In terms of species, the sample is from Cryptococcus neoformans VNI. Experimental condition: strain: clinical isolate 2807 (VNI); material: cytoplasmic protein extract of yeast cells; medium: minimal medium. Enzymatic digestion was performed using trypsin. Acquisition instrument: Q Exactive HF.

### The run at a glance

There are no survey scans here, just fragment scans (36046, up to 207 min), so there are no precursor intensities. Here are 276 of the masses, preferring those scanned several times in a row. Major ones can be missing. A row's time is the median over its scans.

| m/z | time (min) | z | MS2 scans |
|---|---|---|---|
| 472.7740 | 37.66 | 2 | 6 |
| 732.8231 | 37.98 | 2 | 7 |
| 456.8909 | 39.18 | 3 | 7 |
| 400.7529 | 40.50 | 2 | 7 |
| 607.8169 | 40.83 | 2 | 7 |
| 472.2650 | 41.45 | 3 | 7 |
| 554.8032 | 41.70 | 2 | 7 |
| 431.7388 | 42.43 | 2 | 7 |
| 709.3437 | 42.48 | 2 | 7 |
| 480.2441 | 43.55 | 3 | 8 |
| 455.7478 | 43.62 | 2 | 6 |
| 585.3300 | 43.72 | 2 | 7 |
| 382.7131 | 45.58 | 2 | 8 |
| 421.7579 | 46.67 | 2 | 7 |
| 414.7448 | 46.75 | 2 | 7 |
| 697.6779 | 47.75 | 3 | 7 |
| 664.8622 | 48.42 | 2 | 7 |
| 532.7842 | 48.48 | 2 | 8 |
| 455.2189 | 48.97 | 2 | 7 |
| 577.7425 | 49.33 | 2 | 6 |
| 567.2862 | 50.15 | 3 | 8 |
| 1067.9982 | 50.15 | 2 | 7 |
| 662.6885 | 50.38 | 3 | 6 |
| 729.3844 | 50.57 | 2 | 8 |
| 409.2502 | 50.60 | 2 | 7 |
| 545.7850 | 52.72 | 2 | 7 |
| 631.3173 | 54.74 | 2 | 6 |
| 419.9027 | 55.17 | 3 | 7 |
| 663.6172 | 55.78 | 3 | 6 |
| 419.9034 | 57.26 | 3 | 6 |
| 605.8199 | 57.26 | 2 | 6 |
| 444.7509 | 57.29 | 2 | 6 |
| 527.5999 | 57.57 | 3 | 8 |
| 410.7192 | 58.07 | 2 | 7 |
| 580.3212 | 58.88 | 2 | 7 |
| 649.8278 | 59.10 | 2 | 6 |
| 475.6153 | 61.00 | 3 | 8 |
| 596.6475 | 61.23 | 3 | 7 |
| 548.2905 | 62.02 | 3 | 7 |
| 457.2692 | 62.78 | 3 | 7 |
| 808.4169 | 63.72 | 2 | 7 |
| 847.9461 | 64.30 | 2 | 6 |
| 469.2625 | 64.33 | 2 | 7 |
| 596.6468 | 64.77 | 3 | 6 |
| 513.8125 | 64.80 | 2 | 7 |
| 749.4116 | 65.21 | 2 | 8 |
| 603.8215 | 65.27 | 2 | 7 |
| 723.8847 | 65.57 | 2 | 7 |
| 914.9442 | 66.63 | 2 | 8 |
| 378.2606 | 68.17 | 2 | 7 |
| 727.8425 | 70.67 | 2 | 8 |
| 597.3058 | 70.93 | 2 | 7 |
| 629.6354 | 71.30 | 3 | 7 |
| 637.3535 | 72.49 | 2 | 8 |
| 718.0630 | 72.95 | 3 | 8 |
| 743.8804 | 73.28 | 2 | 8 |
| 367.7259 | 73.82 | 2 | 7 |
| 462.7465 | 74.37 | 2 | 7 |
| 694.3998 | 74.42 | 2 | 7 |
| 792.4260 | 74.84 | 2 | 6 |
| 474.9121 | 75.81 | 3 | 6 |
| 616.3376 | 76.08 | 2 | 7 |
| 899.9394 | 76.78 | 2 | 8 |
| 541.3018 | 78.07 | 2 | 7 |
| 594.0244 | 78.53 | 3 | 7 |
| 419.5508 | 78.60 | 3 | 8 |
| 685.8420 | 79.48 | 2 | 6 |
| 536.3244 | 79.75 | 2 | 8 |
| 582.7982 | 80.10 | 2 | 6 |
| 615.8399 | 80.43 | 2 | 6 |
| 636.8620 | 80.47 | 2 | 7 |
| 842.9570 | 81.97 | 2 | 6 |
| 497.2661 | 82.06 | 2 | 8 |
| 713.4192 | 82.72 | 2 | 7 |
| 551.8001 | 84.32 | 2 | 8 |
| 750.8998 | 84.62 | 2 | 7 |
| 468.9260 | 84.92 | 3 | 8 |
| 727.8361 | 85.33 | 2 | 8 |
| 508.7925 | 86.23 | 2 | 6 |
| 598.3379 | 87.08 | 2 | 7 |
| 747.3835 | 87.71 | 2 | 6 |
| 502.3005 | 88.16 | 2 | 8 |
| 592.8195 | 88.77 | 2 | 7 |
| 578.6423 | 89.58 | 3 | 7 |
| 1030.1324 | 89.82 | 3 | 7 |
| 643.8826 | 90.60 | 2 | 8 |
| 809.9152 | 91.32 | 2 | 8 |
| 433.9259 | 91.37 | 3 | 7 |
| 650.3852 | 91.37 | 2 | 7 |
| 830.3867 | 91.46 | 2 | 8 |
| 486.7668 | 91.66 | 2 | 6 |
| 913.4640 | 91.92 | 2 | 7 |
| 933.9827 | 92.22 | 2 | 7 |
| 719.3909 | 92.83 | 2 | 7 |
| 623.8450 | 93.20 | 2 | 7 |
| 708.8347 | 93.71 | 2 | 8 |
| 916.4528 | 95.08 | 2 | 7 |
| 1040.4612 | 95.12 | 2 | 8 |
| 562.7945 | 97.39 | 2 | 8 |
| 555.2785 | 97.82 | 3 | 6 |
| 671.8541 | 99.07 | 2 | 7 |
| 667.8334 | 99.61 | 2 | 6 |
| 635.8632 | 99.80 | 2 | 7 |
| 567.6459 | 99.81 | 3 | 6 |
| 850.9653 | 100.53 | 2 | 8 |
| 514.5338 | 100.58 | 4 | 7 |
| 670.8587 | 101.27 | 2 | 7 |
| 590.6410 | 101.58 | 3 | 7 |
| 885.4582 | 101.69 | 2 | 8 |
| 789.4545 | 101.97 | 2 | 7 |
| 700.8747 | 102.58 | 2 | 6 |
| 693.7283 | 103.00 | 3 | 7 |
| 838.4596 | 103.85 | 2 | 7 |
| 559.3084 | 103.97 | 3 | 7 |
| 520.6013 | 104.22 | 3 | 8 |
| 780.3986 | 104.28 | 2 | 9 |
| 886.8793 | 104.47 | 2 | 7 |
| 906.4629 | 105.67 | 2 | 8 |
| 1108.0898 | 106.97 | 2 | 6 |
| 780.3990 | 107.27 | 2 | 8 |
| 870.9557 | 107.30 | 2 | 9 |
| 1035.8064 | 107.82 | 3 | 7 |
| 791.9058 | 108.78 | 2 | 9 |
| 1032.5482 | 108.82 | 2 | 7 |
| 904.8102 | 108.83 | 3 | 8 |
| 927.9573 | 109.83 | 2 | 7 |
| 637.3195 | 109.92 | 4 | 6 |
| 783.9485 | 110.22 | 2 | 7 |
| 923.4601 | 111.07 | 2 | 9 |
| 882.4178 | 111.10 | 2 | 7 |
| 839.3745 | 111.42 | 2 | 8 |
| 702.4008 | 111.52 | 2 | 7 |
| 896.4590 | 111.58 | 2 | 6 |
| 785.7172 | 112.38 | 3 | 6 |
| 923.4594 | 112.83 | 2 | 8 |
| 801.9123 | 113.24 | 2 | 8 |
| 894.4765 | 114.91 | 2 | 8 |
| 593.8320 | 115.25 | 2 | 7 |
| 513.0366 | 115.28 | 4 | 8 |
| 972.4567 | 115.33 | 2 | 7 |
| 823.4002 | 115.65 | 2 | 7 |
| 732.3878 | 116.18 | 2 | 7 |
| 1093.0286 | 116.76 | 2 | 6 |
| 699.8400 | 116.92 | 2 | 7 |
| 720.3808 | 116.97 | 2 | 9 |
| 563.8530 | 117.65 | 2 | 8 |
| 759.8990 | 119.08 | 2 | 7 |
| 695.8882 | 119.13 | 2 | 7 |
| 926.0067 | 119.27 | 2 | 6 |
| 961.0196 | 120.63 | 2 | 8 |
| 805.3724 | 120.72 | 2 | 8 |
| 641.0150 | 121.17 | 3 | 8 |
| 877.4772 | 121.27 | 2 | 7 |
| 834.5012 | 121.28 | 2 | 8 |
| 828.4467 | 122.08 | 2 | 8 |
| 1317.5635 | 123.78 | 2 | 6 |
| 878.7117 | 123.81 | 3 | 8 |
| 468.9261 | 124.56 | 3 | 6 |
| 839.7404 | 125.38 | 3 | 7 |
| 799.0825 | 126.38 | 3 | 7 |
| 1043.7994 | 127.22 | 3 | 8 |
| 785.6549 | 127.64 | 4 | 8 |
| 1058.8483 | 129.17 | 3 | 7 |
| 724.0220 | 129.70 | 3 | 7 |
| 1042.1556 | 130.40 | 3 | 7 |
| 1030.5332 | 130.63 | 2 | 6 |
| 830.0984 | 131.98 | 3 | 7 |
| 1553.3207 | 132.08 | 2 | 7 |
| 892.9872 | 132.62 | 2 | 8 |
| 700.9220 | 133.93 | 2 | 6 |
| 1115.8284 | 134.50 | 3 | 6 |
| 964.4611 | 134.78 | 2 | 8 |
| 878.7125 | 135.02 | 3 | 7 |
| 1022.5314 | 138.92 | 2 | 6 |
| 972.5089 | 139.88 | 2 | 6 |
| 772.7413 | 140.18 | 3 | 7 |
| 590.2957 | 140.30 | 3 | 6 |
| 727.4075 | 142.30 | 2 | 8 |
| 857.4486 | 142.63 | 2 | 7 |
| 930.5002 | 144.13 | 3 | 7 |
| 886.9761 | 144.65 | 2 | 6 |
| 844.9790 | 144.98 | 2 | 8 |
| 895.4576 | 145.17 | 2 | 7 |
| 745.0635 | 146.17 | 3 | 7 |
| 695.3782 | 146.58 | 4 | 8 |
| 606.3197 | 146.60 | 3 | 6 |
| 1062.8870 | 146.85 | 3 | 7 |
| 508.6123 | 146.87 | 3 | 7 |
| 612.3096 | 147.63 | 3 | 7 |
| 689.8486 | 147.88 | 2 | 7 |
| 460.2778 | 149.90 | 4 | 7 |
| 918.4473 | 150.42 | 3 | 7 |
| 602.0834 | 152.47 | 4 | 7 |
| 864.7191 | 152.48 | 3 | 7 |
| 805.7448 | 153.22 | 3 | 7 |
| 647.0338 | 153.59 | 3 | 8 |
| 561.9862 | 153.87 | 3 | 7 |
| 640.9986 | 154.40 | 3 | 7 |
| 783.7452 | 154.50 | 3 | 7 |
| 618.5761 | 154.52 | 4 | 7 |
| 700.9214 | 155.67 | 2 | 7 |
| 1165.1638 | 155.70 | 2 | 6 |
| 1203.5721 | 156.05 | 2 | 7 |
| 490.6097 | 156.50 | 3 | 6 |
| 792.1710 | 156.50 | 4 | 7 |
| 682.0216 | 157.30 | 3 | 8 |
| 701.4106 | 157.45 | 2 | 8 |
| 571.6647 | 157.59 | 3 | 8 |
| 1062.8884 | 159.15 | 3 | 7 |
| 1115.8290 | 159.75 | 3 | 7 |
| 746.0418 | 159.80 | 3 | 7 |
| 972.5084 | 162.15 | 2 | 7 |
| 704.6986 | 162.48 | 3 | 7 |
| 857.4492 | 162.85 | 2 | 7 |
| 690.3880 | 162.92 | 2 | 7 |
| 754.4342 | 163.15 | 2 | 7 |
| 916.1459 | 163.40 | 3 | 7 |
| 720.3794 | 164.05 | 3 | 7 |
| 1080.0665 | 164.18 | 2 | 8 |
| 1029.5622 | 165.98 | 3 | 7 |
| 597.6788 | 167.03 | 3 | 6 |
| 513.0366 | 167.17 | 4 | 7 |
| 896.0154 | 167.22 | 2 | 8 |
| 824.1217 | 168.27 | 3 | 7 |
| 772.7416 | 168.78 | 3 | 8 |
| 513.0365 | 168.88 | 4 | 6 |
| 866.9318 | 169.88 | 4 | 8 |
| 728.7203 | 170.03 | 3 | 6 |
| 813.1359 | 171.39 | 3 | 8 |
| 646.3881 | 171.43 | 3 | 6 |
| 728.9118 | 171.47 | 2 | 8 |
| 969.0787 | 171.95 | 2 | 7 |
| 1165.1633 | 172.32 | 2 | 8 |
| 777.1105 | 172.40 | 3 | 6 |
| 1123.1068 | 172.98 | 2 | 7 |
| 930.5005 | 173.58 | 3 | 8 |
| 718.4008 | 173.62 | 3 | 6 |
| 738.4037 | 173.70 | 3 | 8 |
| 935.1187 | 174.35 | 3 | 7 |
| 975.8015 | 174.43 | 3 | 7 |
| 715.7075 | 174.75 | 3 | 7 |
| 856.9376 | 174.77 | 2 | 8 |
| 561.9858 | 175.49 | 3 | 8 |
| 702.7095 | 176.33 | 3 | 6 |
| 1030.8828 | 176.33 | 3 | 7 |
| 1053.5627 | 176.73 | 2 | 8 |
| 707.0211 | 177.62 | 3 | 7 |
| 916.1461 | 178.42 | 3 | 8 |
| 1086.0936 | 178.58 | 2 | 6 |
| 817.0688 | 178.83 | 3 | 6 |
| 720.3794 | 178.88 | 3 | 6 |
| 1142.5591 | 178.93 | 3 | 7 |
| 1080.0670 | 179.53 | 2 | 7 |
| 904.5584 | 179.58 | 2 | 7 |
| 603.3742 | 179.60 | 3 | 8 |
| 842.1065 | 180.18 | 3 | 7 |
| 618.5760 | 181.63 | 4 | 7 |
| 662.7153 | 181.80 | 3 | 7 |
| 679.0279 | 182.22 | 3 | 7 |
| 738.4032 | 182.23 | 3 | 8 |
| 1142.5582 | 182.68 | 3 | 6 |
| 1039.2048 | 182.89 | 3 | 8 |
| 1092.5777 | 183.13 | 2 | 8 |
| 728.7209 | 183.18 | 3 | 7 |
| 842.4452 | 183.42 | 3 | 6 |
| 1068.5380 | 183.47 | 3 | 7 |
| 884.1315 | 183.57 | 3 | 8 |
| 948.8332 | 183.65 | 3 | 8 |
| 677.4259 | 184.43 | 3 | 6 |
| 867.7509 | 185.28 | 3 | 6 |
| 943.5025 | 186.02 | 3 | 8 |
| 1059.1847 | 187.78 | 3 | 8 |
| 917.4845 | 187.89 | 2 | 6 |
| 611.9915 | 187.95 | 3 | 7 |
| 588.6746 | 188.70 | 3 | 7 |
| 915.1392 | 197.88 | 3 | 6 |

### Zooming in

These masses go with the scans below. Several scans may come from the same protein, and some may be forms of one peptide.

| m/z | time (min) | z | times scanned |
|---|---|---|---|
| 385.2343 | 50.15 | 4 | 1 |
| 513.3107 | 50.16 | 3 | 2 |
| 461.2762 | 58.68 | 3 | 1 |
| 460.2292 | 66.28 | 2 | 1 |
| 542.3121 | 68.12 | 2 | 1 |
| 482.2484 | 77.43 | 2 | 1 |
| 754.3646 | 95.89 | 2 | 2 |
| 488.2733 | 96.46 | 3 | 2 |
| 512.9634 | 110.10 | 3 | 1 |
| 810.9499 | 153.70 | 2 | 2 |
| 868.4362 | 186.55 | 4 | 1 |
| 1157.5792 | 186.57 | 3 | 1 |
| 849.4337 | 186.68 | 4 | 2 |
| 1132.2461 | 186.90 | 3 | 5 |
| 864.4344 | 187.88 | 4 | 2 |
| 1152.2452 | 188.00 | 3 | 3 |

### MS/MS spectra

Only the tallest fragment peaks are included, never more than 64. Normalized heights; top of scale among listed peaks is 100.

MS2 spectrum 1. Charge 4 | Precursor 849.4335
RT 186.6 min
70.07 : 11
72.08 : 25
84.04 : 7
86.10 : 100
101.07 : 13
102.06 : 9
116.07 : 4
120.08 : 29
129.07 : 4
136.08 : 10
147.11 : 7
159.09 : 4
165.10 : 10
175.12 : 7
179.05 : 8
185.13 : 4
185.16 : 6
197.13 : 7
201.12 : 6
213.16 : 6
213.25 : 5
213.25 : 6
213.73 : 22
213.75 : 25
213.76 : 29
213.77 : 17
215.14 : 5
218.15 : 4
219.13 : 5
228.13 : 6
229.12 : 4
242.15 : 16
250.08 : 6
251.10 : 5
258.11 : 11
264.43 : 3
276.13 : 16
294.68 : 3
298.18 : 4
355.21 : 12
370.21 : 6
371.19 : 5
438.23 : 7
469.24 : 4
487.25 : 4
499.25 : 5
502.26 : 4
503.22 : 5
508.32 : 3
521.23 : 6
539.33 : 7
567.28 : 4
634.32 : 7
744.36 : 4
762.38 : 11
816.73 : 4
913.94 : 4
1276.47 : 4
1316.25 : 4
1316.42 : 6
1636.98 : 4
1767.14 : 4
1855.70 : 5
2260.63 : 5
Peak annotations: [(72.08, "imm V"), (84.04, "imm E-H2O"), (86.10, "imm L/I"), (101.07, "imm Q"), (102.06, "imm E"), (120.08, "imm F"), (129.07, "internal GA"), (136.08, "imm Y"), (147.11, "y1"), (185.13, "internal AI"), (185.16, "internal LV-CO"), (201.12, "y2-NH3"), (213.16, "internal LV"), (218.15, "y2"), (228.13, "internal NL"), (242.15, "internal LQ"), (258.11, "internal QE"), (276.13, "b2"), (355.21, "y3"), (370.21, "internal GALQ"), (371.19, "internal LQE"), (503.22, "b5-H2O"), (521.23, "b5"), (539.33, "y5"), (634.32, "b6"), (744.36, "b8-H2O"), (762.38, "b8")]
Assignment: FQSSAIGALQEASEAYLVSLFEDTNLAAIHAK
Reliability: fairly high
Alternative assignments: none close

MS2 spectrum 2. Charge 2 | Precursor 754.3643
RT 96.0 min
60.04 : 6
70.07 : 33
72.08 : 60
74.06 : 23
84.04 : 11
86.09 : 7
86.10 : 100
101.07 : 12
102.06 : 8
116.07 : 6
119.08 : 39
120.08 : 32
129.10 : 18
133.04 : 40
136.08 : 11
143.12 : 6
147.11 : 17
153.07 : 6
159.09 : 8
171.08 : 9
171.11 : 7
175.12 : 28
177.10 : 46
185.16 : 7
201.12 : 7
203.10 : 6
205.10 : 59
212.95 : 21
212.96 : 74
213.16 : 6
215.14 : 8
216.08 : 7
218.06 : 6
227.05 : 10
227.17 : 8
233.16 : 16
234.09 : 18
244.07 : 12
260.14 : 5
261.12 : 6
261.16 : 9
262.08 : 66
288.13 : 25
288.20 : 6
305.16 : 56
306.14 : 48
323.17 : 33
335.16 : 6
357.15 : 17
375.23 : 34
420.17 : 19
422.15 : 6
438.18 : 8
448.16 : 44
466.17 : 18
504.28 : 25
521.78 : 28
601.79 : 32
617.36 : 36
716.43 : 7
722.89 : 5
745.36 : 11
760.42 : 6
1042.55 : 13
Peak annotations: [(60.04, "imm S"), (70.07, "imm P"), (72.08, "imm V"), (74.06, "imm T"), (84.04, "imm E-H2O"), (86.10, "imm L/I"), (102.06, "imm E"), (120.08, "imm F"), (133.04, "imm C(cam)"), (175.12, "y1"), (177.10, "a2"), (185.16, "internal VL-CO"), (201.12, "internal SL"), (205.10, "b2"), (213.16, "internal VL"), (234.09, "internal TC[Carbamidomethyl]-CO"), (244.07, "internal TC[Carbamidomethyl]-H2O"), (262.08, "internal TC[Carbamidomethyl]"), (288.13, "b3-H2O"), (288.20, "y2"), (306.14, "b3"), (375.23, "y3"), (438.18, "a4"), (448.16, "b4-H2O"), (466.17, "b4"), (504.28, "y4"), (521.78, "y9^2"), (601.79, "y10^2"), (617.36, "y5"), (716.43, "y6"), (745.36, "parent-H2O^2"), (1042.55, "y9")]
Assignment: GFTC[Carbamidomethyl]PNDVLESLR
Reliability: high
Alternative assignments: none close

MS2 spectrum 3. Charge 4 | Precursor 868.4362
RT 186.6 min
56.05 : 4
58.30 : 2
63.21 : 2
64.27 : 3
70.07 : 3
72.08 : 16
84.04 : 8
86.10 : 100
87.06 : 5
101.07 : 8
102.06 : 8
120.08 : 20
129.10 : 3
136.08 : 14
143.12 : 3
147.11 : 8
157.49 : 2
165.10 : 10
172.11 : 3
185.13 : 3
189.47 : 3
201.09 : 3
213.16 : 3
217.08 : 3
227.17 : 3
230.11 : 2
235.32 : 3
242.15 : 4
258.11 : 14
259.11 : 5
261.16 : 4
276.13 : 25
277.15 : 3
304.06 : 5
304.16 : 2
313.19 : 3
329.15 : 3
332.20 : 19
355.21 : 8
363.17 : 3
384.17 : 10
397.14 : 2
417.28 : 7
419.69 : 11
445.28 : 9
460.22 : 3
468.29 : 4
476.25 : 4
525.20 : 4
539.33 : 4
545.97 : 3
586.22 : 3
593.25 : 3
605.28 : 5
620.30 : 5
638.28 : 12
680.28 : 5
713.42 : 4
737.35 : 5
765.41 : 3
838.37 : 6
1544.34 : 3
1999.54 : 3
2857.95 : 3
Peak annotations: [(72.08, "imm V"), (84.04, "imm E-H2O"), (86.10, "imm L/I"), (87.06, "imm N"), (101.07, "imm Q"), (102.06, "imm E"), (120.08, "imm F"), (129.10, "y1-H2O"), (136.08, "imm Y"), (147.11, "y1"), (185.13, "internal AL"), (201.09, "internal EA"), (213.16, "internal LV"), (217.08, "internal SE"), (230.11, "internal QE-CO"), (242.15, "internal LQ"), (258.11, "internal QE"), (259.11, "b2-NH3"), (261.16, "internal LF"), (276.13, "b2"), (277.15, "internal YL"), (313.19, "internal ALQ"), (329.15, "internal QEA"), (355.21, "y3"), (363.17, "b3"), (460.22, "internal M[Oxidation]ALQ"), (468.29, "y4"), (539.33, "y5"), (620.30, "b6"), (838.37, "b8")]
Assignment: FQSSAVM[Oxidation]ALQEASEAYLVSLFEDTNLAAIHAK
Reliability: fairly high
Alternative assignments: none close

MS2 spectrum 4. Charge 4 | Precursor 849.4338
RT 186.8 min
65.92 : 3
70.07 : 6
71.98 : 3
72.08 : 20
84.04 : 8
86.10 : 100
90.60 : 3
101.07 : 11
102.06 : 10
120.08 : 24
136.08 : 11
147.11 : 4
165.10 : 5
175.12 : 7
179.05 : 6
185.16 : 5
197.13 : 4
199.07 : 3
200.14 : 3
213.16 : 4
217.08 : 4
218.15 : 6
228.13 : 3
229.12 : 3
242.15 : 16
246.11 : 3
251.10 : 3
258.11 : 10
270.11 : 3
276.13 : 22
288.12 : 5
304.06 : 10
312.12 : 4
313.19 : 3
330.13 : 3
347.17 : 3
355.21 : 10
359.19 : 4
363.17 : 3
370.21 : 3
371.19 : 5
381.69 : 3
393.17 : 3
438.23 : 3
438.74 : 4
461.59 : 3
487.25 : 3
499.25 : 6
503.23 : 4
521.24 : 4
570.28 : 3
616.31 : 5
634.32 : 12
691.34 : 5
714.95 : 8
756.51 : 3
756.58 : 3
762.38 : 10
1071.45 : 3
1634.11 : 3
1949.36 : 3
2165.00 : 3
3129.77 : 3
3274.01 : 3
Same precursor as scan 1 and at about the same time. Shared peaks include scan 1's b2, b5, b6, b8, y1, y2 and y3.
Peak annotations: [(72.08, "imm V"), (84.04, "imm E-H2O"), (86.10, "imm L/I"), (101.07, "imm Q"), (102.06, "imm E"), (120.08, "imm F"), (136.08, "imm Y"), (147.11, "y1"), (185.16, "internal LV-CO"), (199.07, "internal SE-H2O"), (200.14, "y2-H2O"), (213.16, "internal LV"), (217.08, "internal SE"), (218.15, "y2"), (228.13, "internal NL"), (242.15, "internal LQ"), (246.11, "internal SSA"), (258.11, "internal QE"), (270.11, "internal EAS-H2O"), (276.13, "b2"), (288.12, "internal EAS"), (313.19, "internal ALQ"), (355.21, "y3"), (359.19, "internal SSAI"), (363.17, "b3"), (370.21, "internal GALQ"), (371.19, "internal LQE"), (503.23, "b5-H2O"), (521.24, "b5"), (616.31, "b6-H2O"), (634.32, "b6"), (691.34, "b7"), (762.38, "b8")]
Assignment: FQSSAIGALQEASEAYLVSLFEDTNLAAIHAK
Reliability: fairly high
Alternative assignments: none close

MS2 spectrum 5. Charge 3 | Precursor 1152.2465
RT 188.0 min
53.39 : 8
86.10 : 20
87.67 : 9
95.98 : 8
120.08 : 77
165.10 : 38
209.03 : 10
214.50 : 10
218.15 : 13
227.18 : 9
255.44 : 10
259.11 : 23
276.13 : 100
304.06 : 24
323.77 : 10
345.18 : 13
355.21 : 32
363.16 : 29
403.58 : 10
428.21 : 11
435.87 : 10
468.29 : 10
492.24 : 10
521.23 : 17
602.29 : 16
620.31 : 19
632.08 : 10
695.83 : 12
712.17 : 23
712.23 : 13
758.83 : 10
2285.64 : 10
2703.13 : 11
Compared with scan 3, the neutral mass is about 16.00 Da lighter. The peaks in common include that scan's b2, b3, b6, y3 and y4.
Peak annotations: [(86.10, "imm L/I"), (120.08, "imm F"), (218.15, "y2"), (259.11, "b2-NH3"), (276.13, "b2"), (345.18, "internal SSAV"), (355.21, "y3"), (363.16, "b3"), (468.29, "y4"), (521.23, "b5"), (602.29, "b6-H2O"), (620.31, "b6")]
Assignment: FQSSAVMALQEASEAYLVSLFEDTNLAAIHAK
Reliability: low
Alternative assignments: none close

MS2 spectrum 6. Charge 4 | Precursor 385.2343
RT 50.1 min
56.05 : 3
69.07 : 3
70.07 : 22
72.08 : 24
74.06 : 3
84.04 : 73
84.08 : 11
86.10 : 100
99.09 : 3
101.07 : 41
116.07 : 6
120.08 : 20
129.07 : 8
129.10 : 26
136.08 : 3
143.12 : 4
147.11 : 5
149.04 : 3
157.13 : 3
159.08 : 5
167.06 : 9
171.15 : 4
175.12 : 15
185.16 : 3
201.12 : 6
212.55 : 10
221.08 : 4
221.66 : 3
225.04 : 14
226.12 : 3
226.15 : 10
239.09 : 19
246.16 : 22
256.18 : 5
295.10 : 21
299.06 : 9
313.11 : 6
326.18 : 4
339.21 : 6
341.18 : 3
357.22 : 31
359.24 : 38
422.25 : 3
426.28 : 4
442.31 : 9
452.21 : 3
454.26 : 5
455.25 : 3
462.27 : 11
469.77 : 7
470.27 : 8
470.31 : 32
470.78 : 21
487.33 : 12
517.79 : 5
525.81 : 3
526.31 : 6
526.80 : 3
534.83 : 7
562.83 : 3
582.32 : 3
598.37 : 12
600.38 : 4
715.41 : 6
Peak annotations: [(70.07, "imm P"), (72.08, "imm V"), (74.06, "imm T"), (84.04, "imm Q-NH3"), (84.08, "imm K-NH3"), (86.10, "imm L/I"), (101.07, "imm Q"), (120.08, "b2-NH3^2"), (175.12, "y1"), (201.12, "internal VT"), (226.12, "internal QP"), (226.15, "internal PK"), (246.16, "y2"), (256.18, "b2"), (339.21, "b3-H2O"), (341.18, "internal PKD"), (357.22, "b3"), (359.24, "y3"), (422.25, "y7^2"), (442.31, "a4"), (454.26, "internal PKDL"), (462.27, "y8-NH3^2"), (469.77, "b8^2"), (470.27, "y4-NH3"), (470.31, "b4"), (470.78, "y8^2"), (525.81, "y9-H2O^2"), (582.32, "internal PKDLQ"), (598.37, "b5"), (600.38, "y5"), (715.41, "y6")]
Assignment: RVTIQPKDLQLAR
Reliability: high
Alternative assignments: none close

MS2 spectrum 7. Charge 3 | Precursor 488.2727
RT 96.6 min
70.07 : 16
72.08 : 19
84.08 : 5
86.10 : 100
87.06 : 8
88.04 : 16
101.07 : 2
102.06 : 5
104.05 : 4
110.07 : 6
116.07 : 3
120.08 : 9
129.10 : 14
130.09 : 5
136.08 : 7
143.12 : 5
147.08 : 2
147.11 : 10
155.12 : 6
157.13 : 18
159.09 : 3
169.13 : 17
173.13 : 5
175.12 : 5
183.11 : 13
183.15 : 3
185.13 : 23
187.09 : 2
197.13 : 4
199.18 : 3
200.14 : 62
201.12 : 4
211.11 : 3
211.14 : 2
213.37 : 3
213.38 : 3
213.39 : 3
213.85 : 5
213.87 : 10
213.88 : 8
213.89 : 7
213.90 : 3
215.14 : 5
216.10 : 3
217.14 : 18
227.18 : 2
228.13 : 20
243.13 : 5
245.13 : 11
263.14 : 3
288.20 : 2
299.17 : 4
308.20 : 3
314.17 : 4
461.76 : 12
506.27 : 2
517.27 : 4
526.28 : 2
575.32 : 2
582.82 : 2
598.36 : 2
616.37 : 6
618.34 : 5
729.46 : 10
Peak annotations: [(70.07, "imm P"), (84.08, "imm K-NH3"), (86.10, "imm L/I"), (87.06, "a1"), (102.06, "imm E"), (110.07, "imm H"), (129.10, "y1-H2O"), (130.09, "y1-NH3"), (147.11, "y1"), (157.13, "internal LA-CO"), (159.09, "imm W"), (183.15, "internal PL-CO"), (185.13, "internal LA"), (200.14, "a2"), (211.11, "b2-NH3"), (211.14, "internal PL"), (215.14, "internal LE-CO"), (228.13, "b2"), (243.13, "internal LE"), (299.17, "b3"), (314.17, "internal ALE"), (461.76, "y7^2"), (517.27, "y8-H2O^2"), (526.28, "y8^2"), (575.32, "y4"), (582.82, "y9^2"), (618.34, "y10^2")]
Assignment: NLALEPLHELWK
Reliability: high
Alternative assignments: none close

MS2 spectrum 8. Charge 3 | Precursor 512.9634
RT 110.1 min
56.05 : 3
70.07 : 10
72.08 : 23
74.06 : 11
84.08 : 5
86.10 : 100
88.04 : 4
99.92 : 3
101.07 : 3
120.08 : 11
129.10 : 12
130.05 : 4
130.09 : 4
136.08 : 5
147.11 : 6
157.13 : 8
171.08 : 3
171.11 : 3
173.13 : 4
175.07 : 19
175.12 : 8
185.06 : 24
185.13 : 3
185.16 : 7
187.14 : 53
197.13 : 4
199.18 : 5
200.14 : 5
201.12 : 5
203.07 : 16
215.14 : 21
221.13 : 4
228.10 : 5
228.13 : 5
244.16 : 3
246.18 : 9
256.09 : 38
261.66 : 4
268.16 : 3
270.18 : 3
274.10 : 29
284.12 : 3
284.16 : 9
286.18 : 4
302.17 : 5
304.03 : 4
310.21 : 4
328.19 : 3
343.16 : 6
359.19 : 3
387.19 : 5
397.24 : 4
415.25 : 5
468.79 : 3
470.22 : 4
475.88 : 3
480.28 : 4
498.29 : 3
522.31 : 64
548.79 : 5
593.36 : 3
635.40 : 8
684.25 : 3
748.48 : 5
Peak annotations: [(70.07, "imm P"), (74.06, "imm T"), (86.10, "imm L/I"), (88.04, "a1"), (157.13, "internal AL-CO"), (173.13, "internal IS-CO"), (175.07, "a2"), (175.12, "y1"), (185.06, "b2-H2O"), (185.13, "internal AL"), (187.14, "internal LT-CO"), (197.13, "internal LT-H2O"), (201.12, "internal IS"), (203.07, "b2"), (215.14, "internal LT"), (256.09, "b3-H2O"), (261.66, "y4^2"), (268.16, "internal ALT-H2O"), (274.10, "b3"), (284.16, "internal TIS-H2O"), (286.18, "internal ALT"), (302.17, "internal TIS"), (359.19, "a4"), (387.19, "b4"), (415.25, "internal LTIS"), (468.79, "y8^2"), (470.22, "b5-H2O"), (522.31, "y4"), (635.40, "y5"), (748.48, "y6")]
Assignment: DSALTISTLIPHLR
Reliability: high
Alternative assignments: none close

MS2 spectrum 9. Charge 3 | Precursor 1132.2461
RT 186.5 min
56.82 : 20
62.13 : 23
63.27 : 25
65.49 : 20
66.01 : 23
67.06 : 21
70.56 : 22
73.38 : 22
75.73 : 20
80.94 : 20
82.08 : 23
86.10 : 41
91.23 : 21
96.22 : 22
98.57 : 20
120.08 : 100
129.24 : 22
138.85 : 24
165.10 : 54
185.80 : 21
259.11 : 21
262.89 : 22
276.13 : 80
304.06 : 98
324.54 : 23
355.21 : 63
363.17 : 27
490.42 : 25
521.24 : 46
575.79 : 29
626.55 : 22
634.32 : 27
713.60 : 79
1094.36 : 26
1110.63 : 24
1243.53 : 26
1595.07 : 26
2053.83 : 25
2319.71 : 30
The same neutral mass as scan 4, at another charge and at about the same time. The peaks in common include that scan's b2, b3, b5, b6 and y3.
Peak annotations: [(86.10, "imm L/I"), (120.08, "imm F"), (259.11, "b2-NH3"), (276.13, "b2"), (355.21, "y3"), (363.17, "b3"), (521.24, "b5"), (634.32, "b6")]
Assignment: FQSSAIGALQEASEAYLVSLFEDTNLAAIHAK
Reliability: low
Alternative assignments: none close

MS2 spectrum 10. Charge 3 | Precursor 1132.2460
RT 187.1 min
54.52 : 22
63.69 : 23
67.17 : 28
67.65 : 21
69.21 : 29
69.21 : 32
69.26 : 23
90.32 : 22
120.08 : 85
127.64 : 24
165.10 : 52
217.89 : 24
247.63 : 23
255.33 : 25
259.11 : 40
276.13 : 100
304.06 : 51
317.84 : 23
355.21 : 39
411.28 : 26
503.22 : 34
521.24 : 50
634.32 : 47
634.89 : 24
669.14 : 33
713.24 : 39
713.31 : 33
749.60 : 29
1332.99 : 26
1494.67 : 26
The same neutral mass as scan 4, in a different charge state and at about the same time. Shared peaks include that scan's b2, b5, b6 and y3.
Peak annotations: [(120.08, "imm F"), (259.11, "b2-NH3"), (276.13, "b2"), (355.21, "y3"), (503.22, "b5-H2O"), (521.24, "b5"), (634.32, "b6")]
Assignment: FQSSAIGALQEASEAYLVSLFEDTNLAAIHAK
Reliability: low
Alternative assignments: none close

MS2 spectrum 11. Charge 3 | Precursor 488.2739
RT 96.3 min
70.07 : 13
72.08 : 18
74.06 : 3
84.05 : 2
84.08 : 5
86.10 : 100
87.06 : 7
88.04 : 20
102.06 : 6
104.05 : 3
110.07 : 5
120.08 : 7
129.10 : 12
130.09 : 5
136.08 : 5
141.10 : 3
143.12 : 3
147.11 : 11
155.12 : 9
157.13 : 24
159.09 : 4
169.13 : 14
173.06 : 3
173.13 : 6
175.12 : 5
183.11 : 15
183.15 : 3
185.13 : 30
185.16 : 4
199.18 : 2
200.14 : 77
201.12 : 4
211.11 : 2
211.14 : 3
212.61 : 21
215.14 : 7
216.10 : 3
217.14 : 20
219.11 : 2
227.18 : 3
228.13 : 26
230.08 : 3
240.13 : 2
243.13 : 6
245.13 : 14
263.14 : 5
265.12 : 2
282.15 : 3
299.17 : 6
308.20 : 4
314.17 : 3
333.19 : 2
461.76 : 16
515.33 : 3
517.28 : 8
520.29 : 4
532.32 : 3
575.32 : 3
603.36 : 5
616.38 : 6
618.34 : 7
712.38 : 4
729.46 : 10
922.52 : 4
The same precursor as scan 7 and at about the same time. Recurring here: that scan's b2, b3, y1, y4, y7^2 and y10^2.
Peak annotations: [(70.07, "imm P"), (74.06, "y1^2"), (84.05, "imm E-H2O"), (84.08, "imm K-NH3"), (86.10, "imm L/I"), (87.06, "a1"), (102.06, "imm E"), (110.07, "imm H"), (129.10, "y1-H2O"), (130.09, "y1-NH3"), (147.11, "y1"), (157.13, "internal LA-CO"), (159.09, "imm W"), (183.15, "internal PL-CO"), (185.13, "internal LA"), (200.14, "a2"), (211.11, "b2-NH3"), (211.14, "internal PL"), (215.14, "internal LE-CO"), (228.13, "b2"), (243.13, "internal LE"), (282.15, "b3-NH3"), (299.17, "b3"), (314.17, "internal ALE"), (333.19, "y2"), (461.76, "y7^2"), (517.28, "y8-H2O^2"), (575.32, "y4"), (618.34, "y10^2"), (712.38, "y5"), (922.52, "y7")]
Assignment: NLALEPLHELWK
Reliability: high
Alternative assignments: none close

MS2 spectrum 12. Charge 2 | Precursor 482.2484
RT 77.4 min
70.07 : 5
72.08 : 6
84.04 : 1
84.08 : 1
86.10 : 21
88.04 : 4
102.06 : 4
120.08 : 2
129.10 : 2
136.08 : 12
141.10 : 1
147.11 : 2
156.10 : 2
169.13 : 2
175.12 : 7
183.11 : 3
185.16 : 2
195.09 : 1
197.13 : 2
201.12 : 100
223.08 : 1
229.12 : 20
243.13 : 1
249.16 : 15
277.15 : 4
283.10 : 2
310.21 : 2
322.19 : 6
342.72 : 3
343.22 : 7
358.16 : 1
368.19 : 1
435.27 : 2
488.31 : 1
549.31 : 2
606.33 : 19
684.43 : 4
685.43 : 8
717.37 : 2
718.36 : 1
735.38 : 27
Peak annotations: [(84.04, "imm E-H2O"), (86.10, "imm L/I"), (88.04, "a1"), (102.06, "imm E"), (120.08, "imm F"), (175.12, "y1"), (201.12, "a2"), (229.12, "b2"), (243.13, "internal IE"), (322.19, "y2"), (358.16, "b3"), (368.19, "y6^2"), (435.27, "y3"), (549.31, "y4"), (606.33, "y5"), (717.37, "y6-H2O"), (718.36, "y6-NH3"), (735.38, "y6")]
Assignment: DIEGNLFR
Reliability: high
Alternative assignments: none close

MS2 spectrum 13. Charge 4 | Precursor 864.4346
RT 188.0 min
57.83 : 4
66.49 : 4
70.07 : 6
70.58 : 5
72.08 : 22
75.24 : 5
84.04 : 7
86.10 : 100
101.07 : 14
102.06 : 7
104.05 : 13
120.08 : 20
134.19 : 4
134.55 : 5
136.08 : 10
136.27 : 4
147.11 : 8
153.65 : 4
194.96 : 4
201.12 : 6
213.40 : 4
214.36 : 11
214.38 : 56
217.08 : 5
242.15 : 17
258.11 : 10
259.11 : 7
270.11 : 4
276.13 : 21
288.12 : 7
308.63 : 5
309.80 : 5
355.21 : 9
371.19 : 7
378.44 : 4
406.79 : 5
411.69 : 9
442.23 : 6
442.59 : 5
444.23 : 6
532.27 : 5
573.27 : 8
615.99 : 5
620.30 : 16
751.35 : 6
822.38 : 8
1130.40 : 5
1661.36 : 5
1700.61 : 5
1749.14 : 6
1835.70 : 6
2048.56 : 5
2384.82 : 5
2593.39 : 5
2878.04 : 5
Relative to scan 3, this peptide measures about 16.01 Da lighter. Shared peaks include that scan's b2, b6, y1 and y3. Shifted by that mass: scan 3's b8 to 822.38.
Peak annotations: [(72.08, "imm V"), (84.04, "imm E-H2O"), (86.10, "imm L/I"), (101.07, "imm Q"), (102.06, "imm E"), (104.05, "imm M"), (120.08, "imm F"), (136.08, "imm Y"), (147.11, "y1"), (201.12, "y2-NH3"), (217.08, "internal SE"), (242.15, "internal LQ"), (258.11, "internal QE"), (259.11, "b2-NH3"), (270.11, "internal EAS-H2O"), (276.13, "b2"), (288.12, "internal EAS"), (355.21, "y3"), (371.19, "internal LQE"), (442.23, "internal ALQE"), (444.23, "internal MALQ"), (620.30, "b6"), (751.35, "b7"), (822.38, "b8")]
Assignment: FQSSAVMALQEASEAYLVSLFEDTNLAAIHAK
Reliability: low
Alternative assignments: none close

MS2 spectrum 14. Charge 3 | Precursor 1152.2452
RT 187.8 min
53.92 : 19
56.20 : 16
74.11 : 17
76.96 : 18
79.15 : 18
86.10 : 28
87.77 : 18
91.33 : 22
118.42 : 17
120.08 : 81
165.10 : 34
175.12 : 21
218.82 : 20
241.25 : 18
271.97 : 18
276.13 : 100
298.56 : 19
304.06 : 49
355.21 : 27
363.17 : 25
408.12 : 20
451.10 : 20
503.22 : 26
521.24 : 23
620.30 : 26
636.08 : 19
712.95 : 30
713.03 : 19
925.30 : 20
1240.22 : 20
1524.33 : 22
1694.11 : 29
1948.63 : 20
Against scan 3, this peptide measures about 16.00 Da lighter. Shared peaks include that scan's b2, b3, b6 and y3.
Peak annotations: [(86.10, "imm L/I"), (120.08, "imm F"), (276.13, "b2"), (355.21, "y3"), (363.17, "b3"), (503.22, "b5-H2O"), (521.24, "b5"), (620.30, "b6")]
Assignment: FQSSAVMALQEASEAYLVSLFEDTNLAAIHAK
Reliability: low
Alternative assignments: none close

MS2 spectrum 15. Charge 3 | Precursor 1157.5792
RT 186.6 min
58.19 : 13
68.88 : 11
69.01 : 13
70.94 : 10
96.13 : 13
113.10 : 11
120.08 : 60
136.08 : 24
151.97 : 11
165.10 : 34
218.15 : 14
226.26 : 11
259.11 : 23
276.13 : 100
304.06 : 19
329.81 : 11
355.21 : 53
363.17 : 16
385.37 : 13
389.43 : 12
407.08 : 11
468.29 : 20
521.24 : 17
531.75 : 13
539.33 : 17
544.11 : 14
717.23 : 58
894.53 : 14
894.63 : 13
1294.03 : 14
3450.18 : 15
The same neutral mass as scan 3, in a different charge state and at about the same time. Recurring here: scan 3's b2, b3, y3, y4 and y5.
Peak annotations: [(120.08, "imm F"), (136.08, "imm Y"), (218.15, "y2"), (259.11, "b2-NH3"), (276.13, "b2"), (355.21, "y3"), (363.17, "b3"), (468.29, "y4"), (521.24, "b5"), (539.33, "y5")]
Assignment: FQSSAVM[Oxidation]ALQEASEAYLVSLFEDTNLAAIHAK
Reliability: low
Alternative assignments: none close

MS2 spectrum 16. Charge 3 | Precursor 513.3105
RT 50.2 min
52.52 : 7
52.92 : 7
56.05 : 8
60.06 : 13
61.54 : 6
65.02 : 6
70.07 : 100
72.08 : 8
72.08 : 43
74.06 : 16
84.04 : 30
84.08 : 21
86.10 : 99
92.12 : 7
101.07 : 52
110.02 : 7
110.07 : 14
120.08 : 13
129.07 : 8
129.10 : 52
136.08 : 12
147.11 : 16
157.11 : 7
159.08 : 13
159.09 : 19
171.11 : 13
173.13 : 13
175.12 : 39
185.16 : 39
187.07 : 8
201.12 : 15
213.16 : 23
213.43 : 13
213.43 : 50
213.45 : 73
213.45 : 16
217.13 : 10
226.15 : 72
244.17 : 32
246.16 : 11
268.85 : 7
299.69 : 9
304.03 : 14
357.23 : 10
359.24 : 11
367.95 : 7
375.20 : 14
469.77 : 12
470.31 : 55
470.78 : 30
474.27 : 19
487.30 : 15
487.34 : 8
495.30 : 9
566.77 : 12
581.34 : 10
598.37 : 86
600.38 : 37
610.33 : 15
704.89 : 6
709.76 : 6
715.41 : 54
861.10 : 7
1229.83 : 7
The same neutral mass as scan 6, in a different charge state and at about the same time. The peaks in common include scan 6's b5, b8^2, y1, y2, y3, y5, y6 and y8^2.
Peak annotations: [(70.07, "imm P"), (72.08, "imm V"), (74.06, "imm T"), (84.04, "imm Q-NH3"), (84.08, "imm K-NH3"), (86.10, "imm L/I"), (101.07, "imm Q"), (120.08, "b2-NH3^2"), (157.11, "y1-H2O"), (173.13, "internal VT-CO"), (175.12, "y1"), (201.12, "internal VT"), (226.15, "internal PK"), (246.16, "y2"), (299.69, "b5^2"), (357.23, "b3"), (359.24, "y3"), (469.77, "b8^2"), (470.31, "b4"), (470.78, "y8^2"), (487.30, "y4"), (581.34, "b5-NH3"), (598.37, "b5"), (600.38, "y5"), (715.41, "y6")]
Assignment: RVTIQPKDLQLAR
Reliability: high
Alternative assignments: none close

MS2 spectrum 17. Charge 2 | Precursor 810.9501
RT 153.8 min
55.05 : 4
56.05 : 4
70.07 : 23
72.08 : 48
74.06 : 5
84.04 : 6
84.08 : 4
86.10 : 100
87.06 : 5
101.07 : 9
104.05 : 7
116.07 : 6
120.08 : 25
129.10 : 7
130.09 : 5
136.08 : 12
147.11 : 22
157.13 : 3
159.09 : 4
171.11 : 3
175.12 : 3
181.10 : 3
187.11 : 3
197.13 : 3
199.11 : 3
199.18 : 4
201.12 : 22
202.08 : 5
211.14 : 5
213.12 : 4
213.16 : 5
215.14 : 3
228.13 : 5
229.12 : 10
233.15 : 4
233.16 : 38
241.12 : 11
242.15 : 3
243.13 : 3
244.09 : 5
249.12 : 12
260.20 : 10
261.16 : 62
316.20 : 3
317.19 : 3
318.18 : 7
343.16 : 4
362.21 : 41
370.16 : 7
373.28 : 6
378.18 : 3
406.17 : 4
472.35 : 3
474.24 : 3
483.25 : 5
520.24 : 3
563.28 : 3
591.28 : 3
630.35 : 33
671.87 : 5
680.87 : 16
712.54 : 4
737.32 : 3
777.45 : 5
Peak annotations: no ion series assigned
Assignment: unidentified

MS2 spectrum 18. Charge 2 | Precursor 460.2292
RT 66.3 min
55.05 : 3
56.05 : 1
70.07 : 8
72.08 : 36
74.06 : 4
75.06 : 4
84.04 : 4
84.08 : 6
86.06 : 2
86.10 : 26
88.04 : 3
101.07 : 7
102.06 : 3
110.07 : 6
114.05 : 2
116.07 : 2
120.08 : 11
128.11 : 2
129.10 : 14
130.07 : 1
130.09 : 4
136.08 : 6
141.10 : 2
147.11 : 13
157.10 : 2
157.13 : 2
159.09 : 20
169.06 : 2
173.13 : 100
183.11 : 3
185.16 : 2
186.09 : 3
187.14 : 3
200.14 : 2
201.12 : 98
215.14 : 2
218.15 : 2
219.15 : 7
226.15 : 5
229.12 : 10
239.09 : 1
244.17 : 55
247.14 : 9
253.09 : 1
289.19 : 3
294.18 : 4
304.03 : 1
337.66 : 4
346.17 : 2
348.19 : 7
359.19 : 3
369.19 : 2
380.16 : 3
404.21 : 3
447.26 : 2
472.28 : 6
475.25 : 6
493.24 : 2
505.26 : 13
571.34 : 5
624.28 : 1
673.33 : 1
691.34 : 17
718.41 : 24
Peak annotations: [(74.06, "imm T"), (84.08, "imm K-NH3"), (86.10, "imm L/I"), (88.04, "a1"), (129.10, "y1-H2O"), (130.09, "y1-NH3"), (147.11, "y1"), (159.09, "imm W"), (200.14, "y2-H2O"), (201.12, "a2"), (218.15, "y2"), (229.12, "b2"), (289.19, "y3"), (337.66, "y6-NH3^2"), (346.17, "y6^2"), (404.21, "y4"), (505.26, "y5"), (673.33, "y6-H2O"), (691.34, "y6")]
Assignment: DLWTDAAK
Reliability: high
Alternative assignments: none close
Probable second peptide in the scan: TVFVIDPK (2+), giving y2 244.17, b3 348.19, y3 359.19, b4 447.26, y4 472.28, y5 571.34, y6 718.41

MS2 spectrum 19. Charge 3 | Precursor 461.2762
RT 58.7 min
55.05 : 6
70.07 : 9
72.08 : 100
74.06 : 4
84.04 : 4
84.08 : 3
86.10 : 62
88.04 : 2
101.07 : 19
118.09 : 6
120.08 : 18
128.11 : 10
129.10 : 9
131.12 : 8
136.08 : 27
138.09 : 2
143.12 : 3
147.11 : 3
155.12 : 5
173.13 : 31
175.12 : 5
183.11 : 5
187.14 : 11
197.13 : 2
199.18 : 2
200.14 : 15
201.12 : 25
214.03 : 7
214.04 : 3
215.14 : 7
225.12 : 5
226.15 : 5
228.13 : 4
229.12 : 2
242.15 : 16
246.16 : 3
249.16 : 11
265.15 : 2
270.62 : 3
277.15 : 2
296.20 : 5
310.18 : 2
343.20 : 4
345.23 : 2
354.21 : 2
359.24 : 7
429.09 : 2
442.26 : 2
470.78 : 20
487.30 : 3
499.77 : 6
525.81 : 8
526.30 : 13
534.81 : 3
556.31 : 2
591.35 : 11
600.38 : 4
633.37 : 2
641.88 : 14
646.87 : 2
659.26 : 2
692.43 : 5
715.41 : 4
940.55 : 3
Relative to scan 6, this peptide measures about 156.10 Da lighter. The peaks in common include that scan's y1, y2, y3, y5, y6 and y8^2. Shifted by that mass: that scan's b3 to 201.12 (b2 here).
Peak annotations: [(70.07, "imm P"), (72.08, "imm V"), (74.06, "imm T"), (84.04, "imm Q-NH3"), (84.08, "imm K-NH3"), (86.10, "imm L/I"), (88.04, "imm D"), (101.07, "imm Q"), (173.13, "a2"), (175.12, "y1"), (183.11, "b2-H2O"), (187.14, "internal TI-CO"), (197.13, "internal TI-H2O"), (201.12, "b2"), (215.14, "internal TI"), (226.15, "internal PK"), (229.12, "internal DL"), (242.15, "internal IQ"), (246.16, "y2"), (296.20, "b3-H2O"), (343.20, "internal TIQ"), (354.21, "internal QPK"), (359.24, "y3"), (470.78, "y8^2"), (487.30, "y4"), (525.81, "y9-H2O^2"), (526.30, "y9-NH3^2"), (534.81, "y9^2"), (591.35, "y10^2"), (600.38, "y5"), (641.88, "y11^2"), (715.41, "y6"), (940.55, "y8")]
Assignment: VTIQPKDLQLAR
Reliability: high
Alternative assignments: none close

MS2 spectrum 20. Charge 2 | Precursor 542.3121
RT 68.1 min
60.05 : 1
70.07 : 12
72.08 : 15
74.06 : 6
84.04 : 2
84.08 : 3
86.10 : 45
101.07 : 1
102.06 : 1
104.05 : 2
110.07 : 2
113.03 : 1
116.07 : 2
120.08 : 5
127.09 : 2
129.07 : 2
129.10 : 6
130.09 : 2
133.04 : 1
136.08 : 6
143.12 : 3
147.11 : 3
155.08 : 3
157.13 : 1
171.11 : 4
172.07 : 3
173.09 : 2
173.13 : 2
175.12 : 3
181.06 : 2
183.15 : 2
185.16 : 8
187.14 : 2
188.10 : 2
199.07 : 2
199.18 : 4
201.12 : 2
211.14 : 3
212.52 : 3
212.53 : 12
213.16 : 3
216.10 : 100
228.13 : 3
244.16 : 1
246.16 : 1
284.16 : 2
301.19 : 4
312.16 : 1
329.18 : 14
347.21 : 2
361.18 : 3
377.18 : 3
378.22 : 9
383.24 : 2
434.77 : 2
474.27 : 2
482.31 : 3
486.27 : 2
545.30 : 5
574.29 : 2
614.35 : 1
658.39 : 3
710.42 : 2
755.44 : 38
Peak annotations: [(70.07, "imm P"), (74.06, "a1"), (84.04, "imm E-H2O"), (86.10, "imm L/I"), (102.06, "imm E"), (143.12, "internal LG-CO"), (171.11, "internal LG"), (175.12, "y1"), (183.15, "internal IP-CO"), (188.10, "a2"), (199.07, "b2-NH3"), (211.14, "internal IP"), (216.10, "b2"), (228.13, "internal NI"), (301.19, "a3"), (312.16, "b3-NH3"), (329.18, "b3"), (361.18, "y3"), (378.22, "y7^2"), (434.77, "y8^2"), (474.27, "y4"), (545.30, "y5"), (658.39, "y6"), (755.44, "y7")]
Assignment: TNIPIALGER
Reliability: high
Alternative assignments: none close

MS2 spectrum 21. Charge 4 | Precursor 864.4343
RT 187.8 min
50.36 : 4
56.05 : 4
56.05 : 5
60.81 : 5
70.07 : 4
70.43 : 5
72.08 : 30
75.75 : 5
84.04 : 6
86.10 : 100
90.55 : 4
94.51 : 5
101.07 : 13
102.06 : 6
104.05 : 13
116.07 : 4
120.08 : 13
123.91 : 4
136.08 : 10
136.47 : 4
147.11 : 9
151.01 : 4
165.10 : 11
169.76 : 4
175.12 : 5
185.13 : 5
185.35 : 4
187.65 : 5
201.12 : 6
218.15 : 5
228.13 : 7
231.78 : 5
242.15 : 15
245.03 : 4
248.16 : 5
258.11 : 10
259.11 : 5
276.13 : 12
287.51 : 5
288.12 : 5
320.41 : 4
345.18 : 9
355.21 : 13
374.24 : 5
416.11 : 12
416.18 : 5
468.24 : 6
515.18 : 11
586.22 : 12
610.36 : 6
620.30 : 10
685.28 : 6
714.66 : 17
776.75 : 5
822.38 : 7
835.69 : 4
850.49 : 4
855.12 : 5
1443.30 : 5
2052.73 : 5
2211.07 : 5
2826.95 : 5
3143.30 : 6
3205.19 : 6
Against scan 3, the neutral mass is about 16.01 Da lighter. The peaks in common include that scan's b2, b6, y1 and y3. Moved by the same mass: scan 3's b8 to 822.38.
Peak annotations: [(72.08, "imm V"), (84.04, "imm E-H2O"), (86.10, "imm L/I"), (101.07, "imm Q"), (102.06, "imm E"), (104.05, "imm M"), (120.08, "imm F"), (136.08, "imm Y"), (147.11, "y1"), (185.13, "internal AL"), (201.12, "y2-NH3"), (218.15, "y2"), (228.13, "internal NL"), (242.15, "internal LQ"), (258.11, "internal QE"), (259.11, "b2-NH3"), (276.13, "b2"), (288.12, "internal EAS"), (345.18, "internal SSAV"), (355.21, "y3"), (416.18, "internal QEAS"), (610.36, "y6"), (620.30, "b6"), (822.38, "b8")]
Assignment: FQSSAVMALQEASEAYLVSLFEDTNLAAIHAK
Reliability: low
Alternative assignments: none close

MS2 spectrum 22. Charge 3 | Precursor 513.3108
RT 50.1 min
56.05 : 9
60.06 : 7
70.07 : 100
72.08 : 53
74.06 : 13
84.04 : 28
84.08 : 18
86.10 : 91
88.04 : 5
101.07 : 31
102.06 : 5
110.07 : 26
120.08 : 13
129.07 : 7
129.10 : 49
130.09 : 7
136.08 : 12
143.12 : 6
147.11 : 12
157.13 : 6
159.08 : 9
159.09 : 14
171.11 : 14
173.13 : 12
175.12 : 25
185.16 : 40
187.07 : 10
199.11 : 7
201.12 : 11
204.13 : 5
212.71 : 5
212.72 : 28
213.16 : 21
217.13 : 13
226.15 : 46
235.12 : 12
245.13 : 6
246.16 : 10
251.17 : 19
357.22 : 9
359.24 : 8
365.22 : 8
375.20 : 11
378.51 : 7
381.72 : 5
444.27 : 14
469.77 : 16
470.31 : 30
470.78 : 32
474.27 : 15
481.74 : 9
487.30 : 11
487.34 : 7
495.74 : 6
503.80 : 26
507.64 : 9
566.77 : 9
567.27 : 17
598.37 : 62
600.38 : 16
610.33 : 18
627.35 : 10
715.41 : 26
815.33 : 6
The same precursor as scan 16 and at about the same time. Shared peaks include that scan's b8^2, y1, y2, y3, y4, y5, y6 and y8^2.
Peak annotations: [(70.07, "imm P"), (72.08, "imm V"), (74.06, "imm T"), (84.04, "imm Q-NH3"), (84.08, "imm K-NH3"), (86.10, "imm L/I"), (88.04, "imm D"), (101.07, "imm Q"), (120.08, "b2-NH3^2"), (173.13, "internal VT-CO"), (175.12, "y1"), (201.12, "internal VT"), (226.15, "internal PK"), (246.16, "y2"), (357.22, "b3"), (359.24, "y3"), (469.77, "b8^2"), (470.31, "b4"), (470.78, "y8^2"), (487.30, "y4"), (507.64, "parent-NH3^3"), (598.37, "b5"), (600.38, "y5"), (715.41, "y6")]
Assignment: RVTIQPKDLQLAR
Reliability: high
Alternative assignments: none close

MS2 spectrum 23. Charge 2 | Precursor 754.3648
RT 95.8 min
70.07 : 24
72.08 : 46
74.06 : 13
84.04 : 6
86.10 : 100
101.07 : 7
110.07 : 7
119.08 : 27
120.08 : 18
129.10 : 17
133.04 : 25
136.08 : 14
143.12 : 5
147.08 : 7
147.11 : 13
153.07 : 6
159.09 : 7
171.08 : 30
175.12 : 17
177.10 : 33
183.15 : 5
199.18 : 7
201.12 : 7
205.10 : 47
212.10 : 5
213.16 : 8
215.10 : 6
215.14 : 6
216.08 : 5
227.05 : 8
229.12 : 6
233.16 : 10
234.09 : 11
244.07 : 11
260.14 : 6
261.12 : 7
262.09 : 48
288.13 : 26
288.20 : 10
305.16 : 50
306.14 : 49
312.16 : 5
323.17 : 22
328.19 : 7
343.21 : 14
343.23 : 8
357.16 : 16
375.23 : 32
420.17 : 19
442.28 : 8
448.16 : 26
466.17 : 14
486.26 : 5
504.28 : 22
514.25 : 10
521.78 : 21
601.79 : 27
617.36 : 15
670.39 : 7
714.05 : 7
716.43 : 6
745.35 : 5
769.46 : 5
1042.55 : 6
Same precursor as scan 2 and at about the same time. Recurring here: scan 2's y2, y3, y4, y5, y6, y9, y9^2 and y10^2.
Peak annotations: [(70.07, "imm P"), (72.08, "imm V"), (74.06, "imm T"), (84.04, "imm E-H2O"), (86.10, "imm L/I"), (120.08, "imm F"), (133.04, "imm C(cam)"), (175.12, "y1"), (177.10, "a2"), (201.12, "internal SL"), (205.10, "b2"), (212.10, "internal PN"), (213.16, "internal VL"), (215.10, "internal DV"), (234.09, "internal TC[Carbamidomethyl]-CO"), (244.07, "internal TC[Carbamidomethyl]-H2O"), (262.09, "internal TC[Carbamidomethyl]"), (288.13, "b3-H2O"), (288.20, "y2"), (306.14, "b3"), (328.19, "internal DVL"), (375.23, "y3"), (448.16, "b4-H2O"), (466.17, "b4"), (504.28, "y4"), (521.78, "y9^2"), (601.79, "y10^2"), (617.36, "y5"), (716.43, "y6"), (745.35, "parent-H2O^2"), (1042.55, "y9")]
Assignment: GFTC[Carbamidomethyl]PNDVLESLR
Reliability: high
Alternative assignments: none close

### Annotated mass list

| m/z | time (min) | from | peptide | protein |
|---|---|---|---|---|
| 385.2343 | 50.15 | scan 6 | RVTIQPKDLQLAR | Histone H3 (J9VMZ0) |
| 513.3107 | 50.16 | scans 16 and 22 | RVTIQPKDLQLAR | Histone H3 (J9VMZ0) |
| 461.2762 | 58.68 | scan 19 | VTIQPKDLQLAR | Histone H3 (J9VMZ0) |
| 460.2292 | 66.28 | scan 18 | DLWTDAAK | Capsular associated protein (J9VM07) |
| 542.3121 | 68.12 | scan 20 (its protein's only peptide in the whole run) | TNIPIALGER | Galactonate dehydratase (J9VZA6) (rests on one peptide) |
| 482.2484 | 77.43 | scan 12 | DIEGNLFR | Capsular associated protein (J9VM07) |
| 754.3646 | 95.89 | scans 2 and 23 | GFTC[Carbamidomethyl]PNDVLESLR | Capsular associated protein (J9VM07) |
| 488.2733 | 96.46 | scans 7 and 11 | NLALEPLHELWK | Capsular associated protein (J9VM07) |
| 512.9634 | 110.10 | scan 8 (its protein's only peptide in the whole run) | DSALTISTLIPHLR | glucan 1,4-alpha-glucosidase (J9VSG1) (rests on one peptide) |
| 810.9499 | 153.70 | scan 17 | unlabelled | - |
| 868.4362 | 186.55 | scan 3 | FQSSAVM[Oxidation]ALQEASEAYLVSLFEDTNLAAIHAK | Histone H3 (J9VMZ0) |
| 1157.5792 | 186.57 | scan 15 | FQSSAVM[Oxidation]ALQEASEAYLVSLFEDTNLAAIHAK (uncertain) | Histone H3 (J9VMZ0), if the peptide is right |
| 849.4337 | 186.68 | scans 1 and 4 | FQSSAIGALQEASEAYLVSLFEDTNLAAIHAK | a variant or close relative of Histone H3 (J9VMZ0) |
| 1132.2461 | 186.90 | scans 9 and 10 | FQSSAIGALQEASEAYLVSLFEDTNLAAIHAK (uncertain) | a variant or close relative of Histone H3 (J9VMZ0), if the peptide is right |
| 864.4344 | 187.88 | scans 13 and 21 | FQSSAVMALQEASEAYLVSLFEDTNLAAIHAK (uncertain) | Histone H3 (J9VMZ0), if the peptide is right |
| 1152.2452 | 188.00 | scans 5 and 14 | FQSSAVMALQEASEAYLVSLFEDTNLAAIHAK (uncertain) | Histone H3 (J9VMZ0), if the peptide is right |

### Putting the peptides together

- Scans 1, 3, 4, 6, 16, 19 and 22: 4 peptides of Histone H3 (CNAG_06745, J9VMZ0) or of its close relatives. Scans 5, 9, 10, 13, 14, 15 and 21 may belong here too.
- Scans 2, 7, 11, 12, 18 and 23: 4 peptides of Capsular associated protein (CNAG_00600, J9VM07). These scans cover residues 247-258, 272-284, 316-323 and 410-417 of its 593 residues.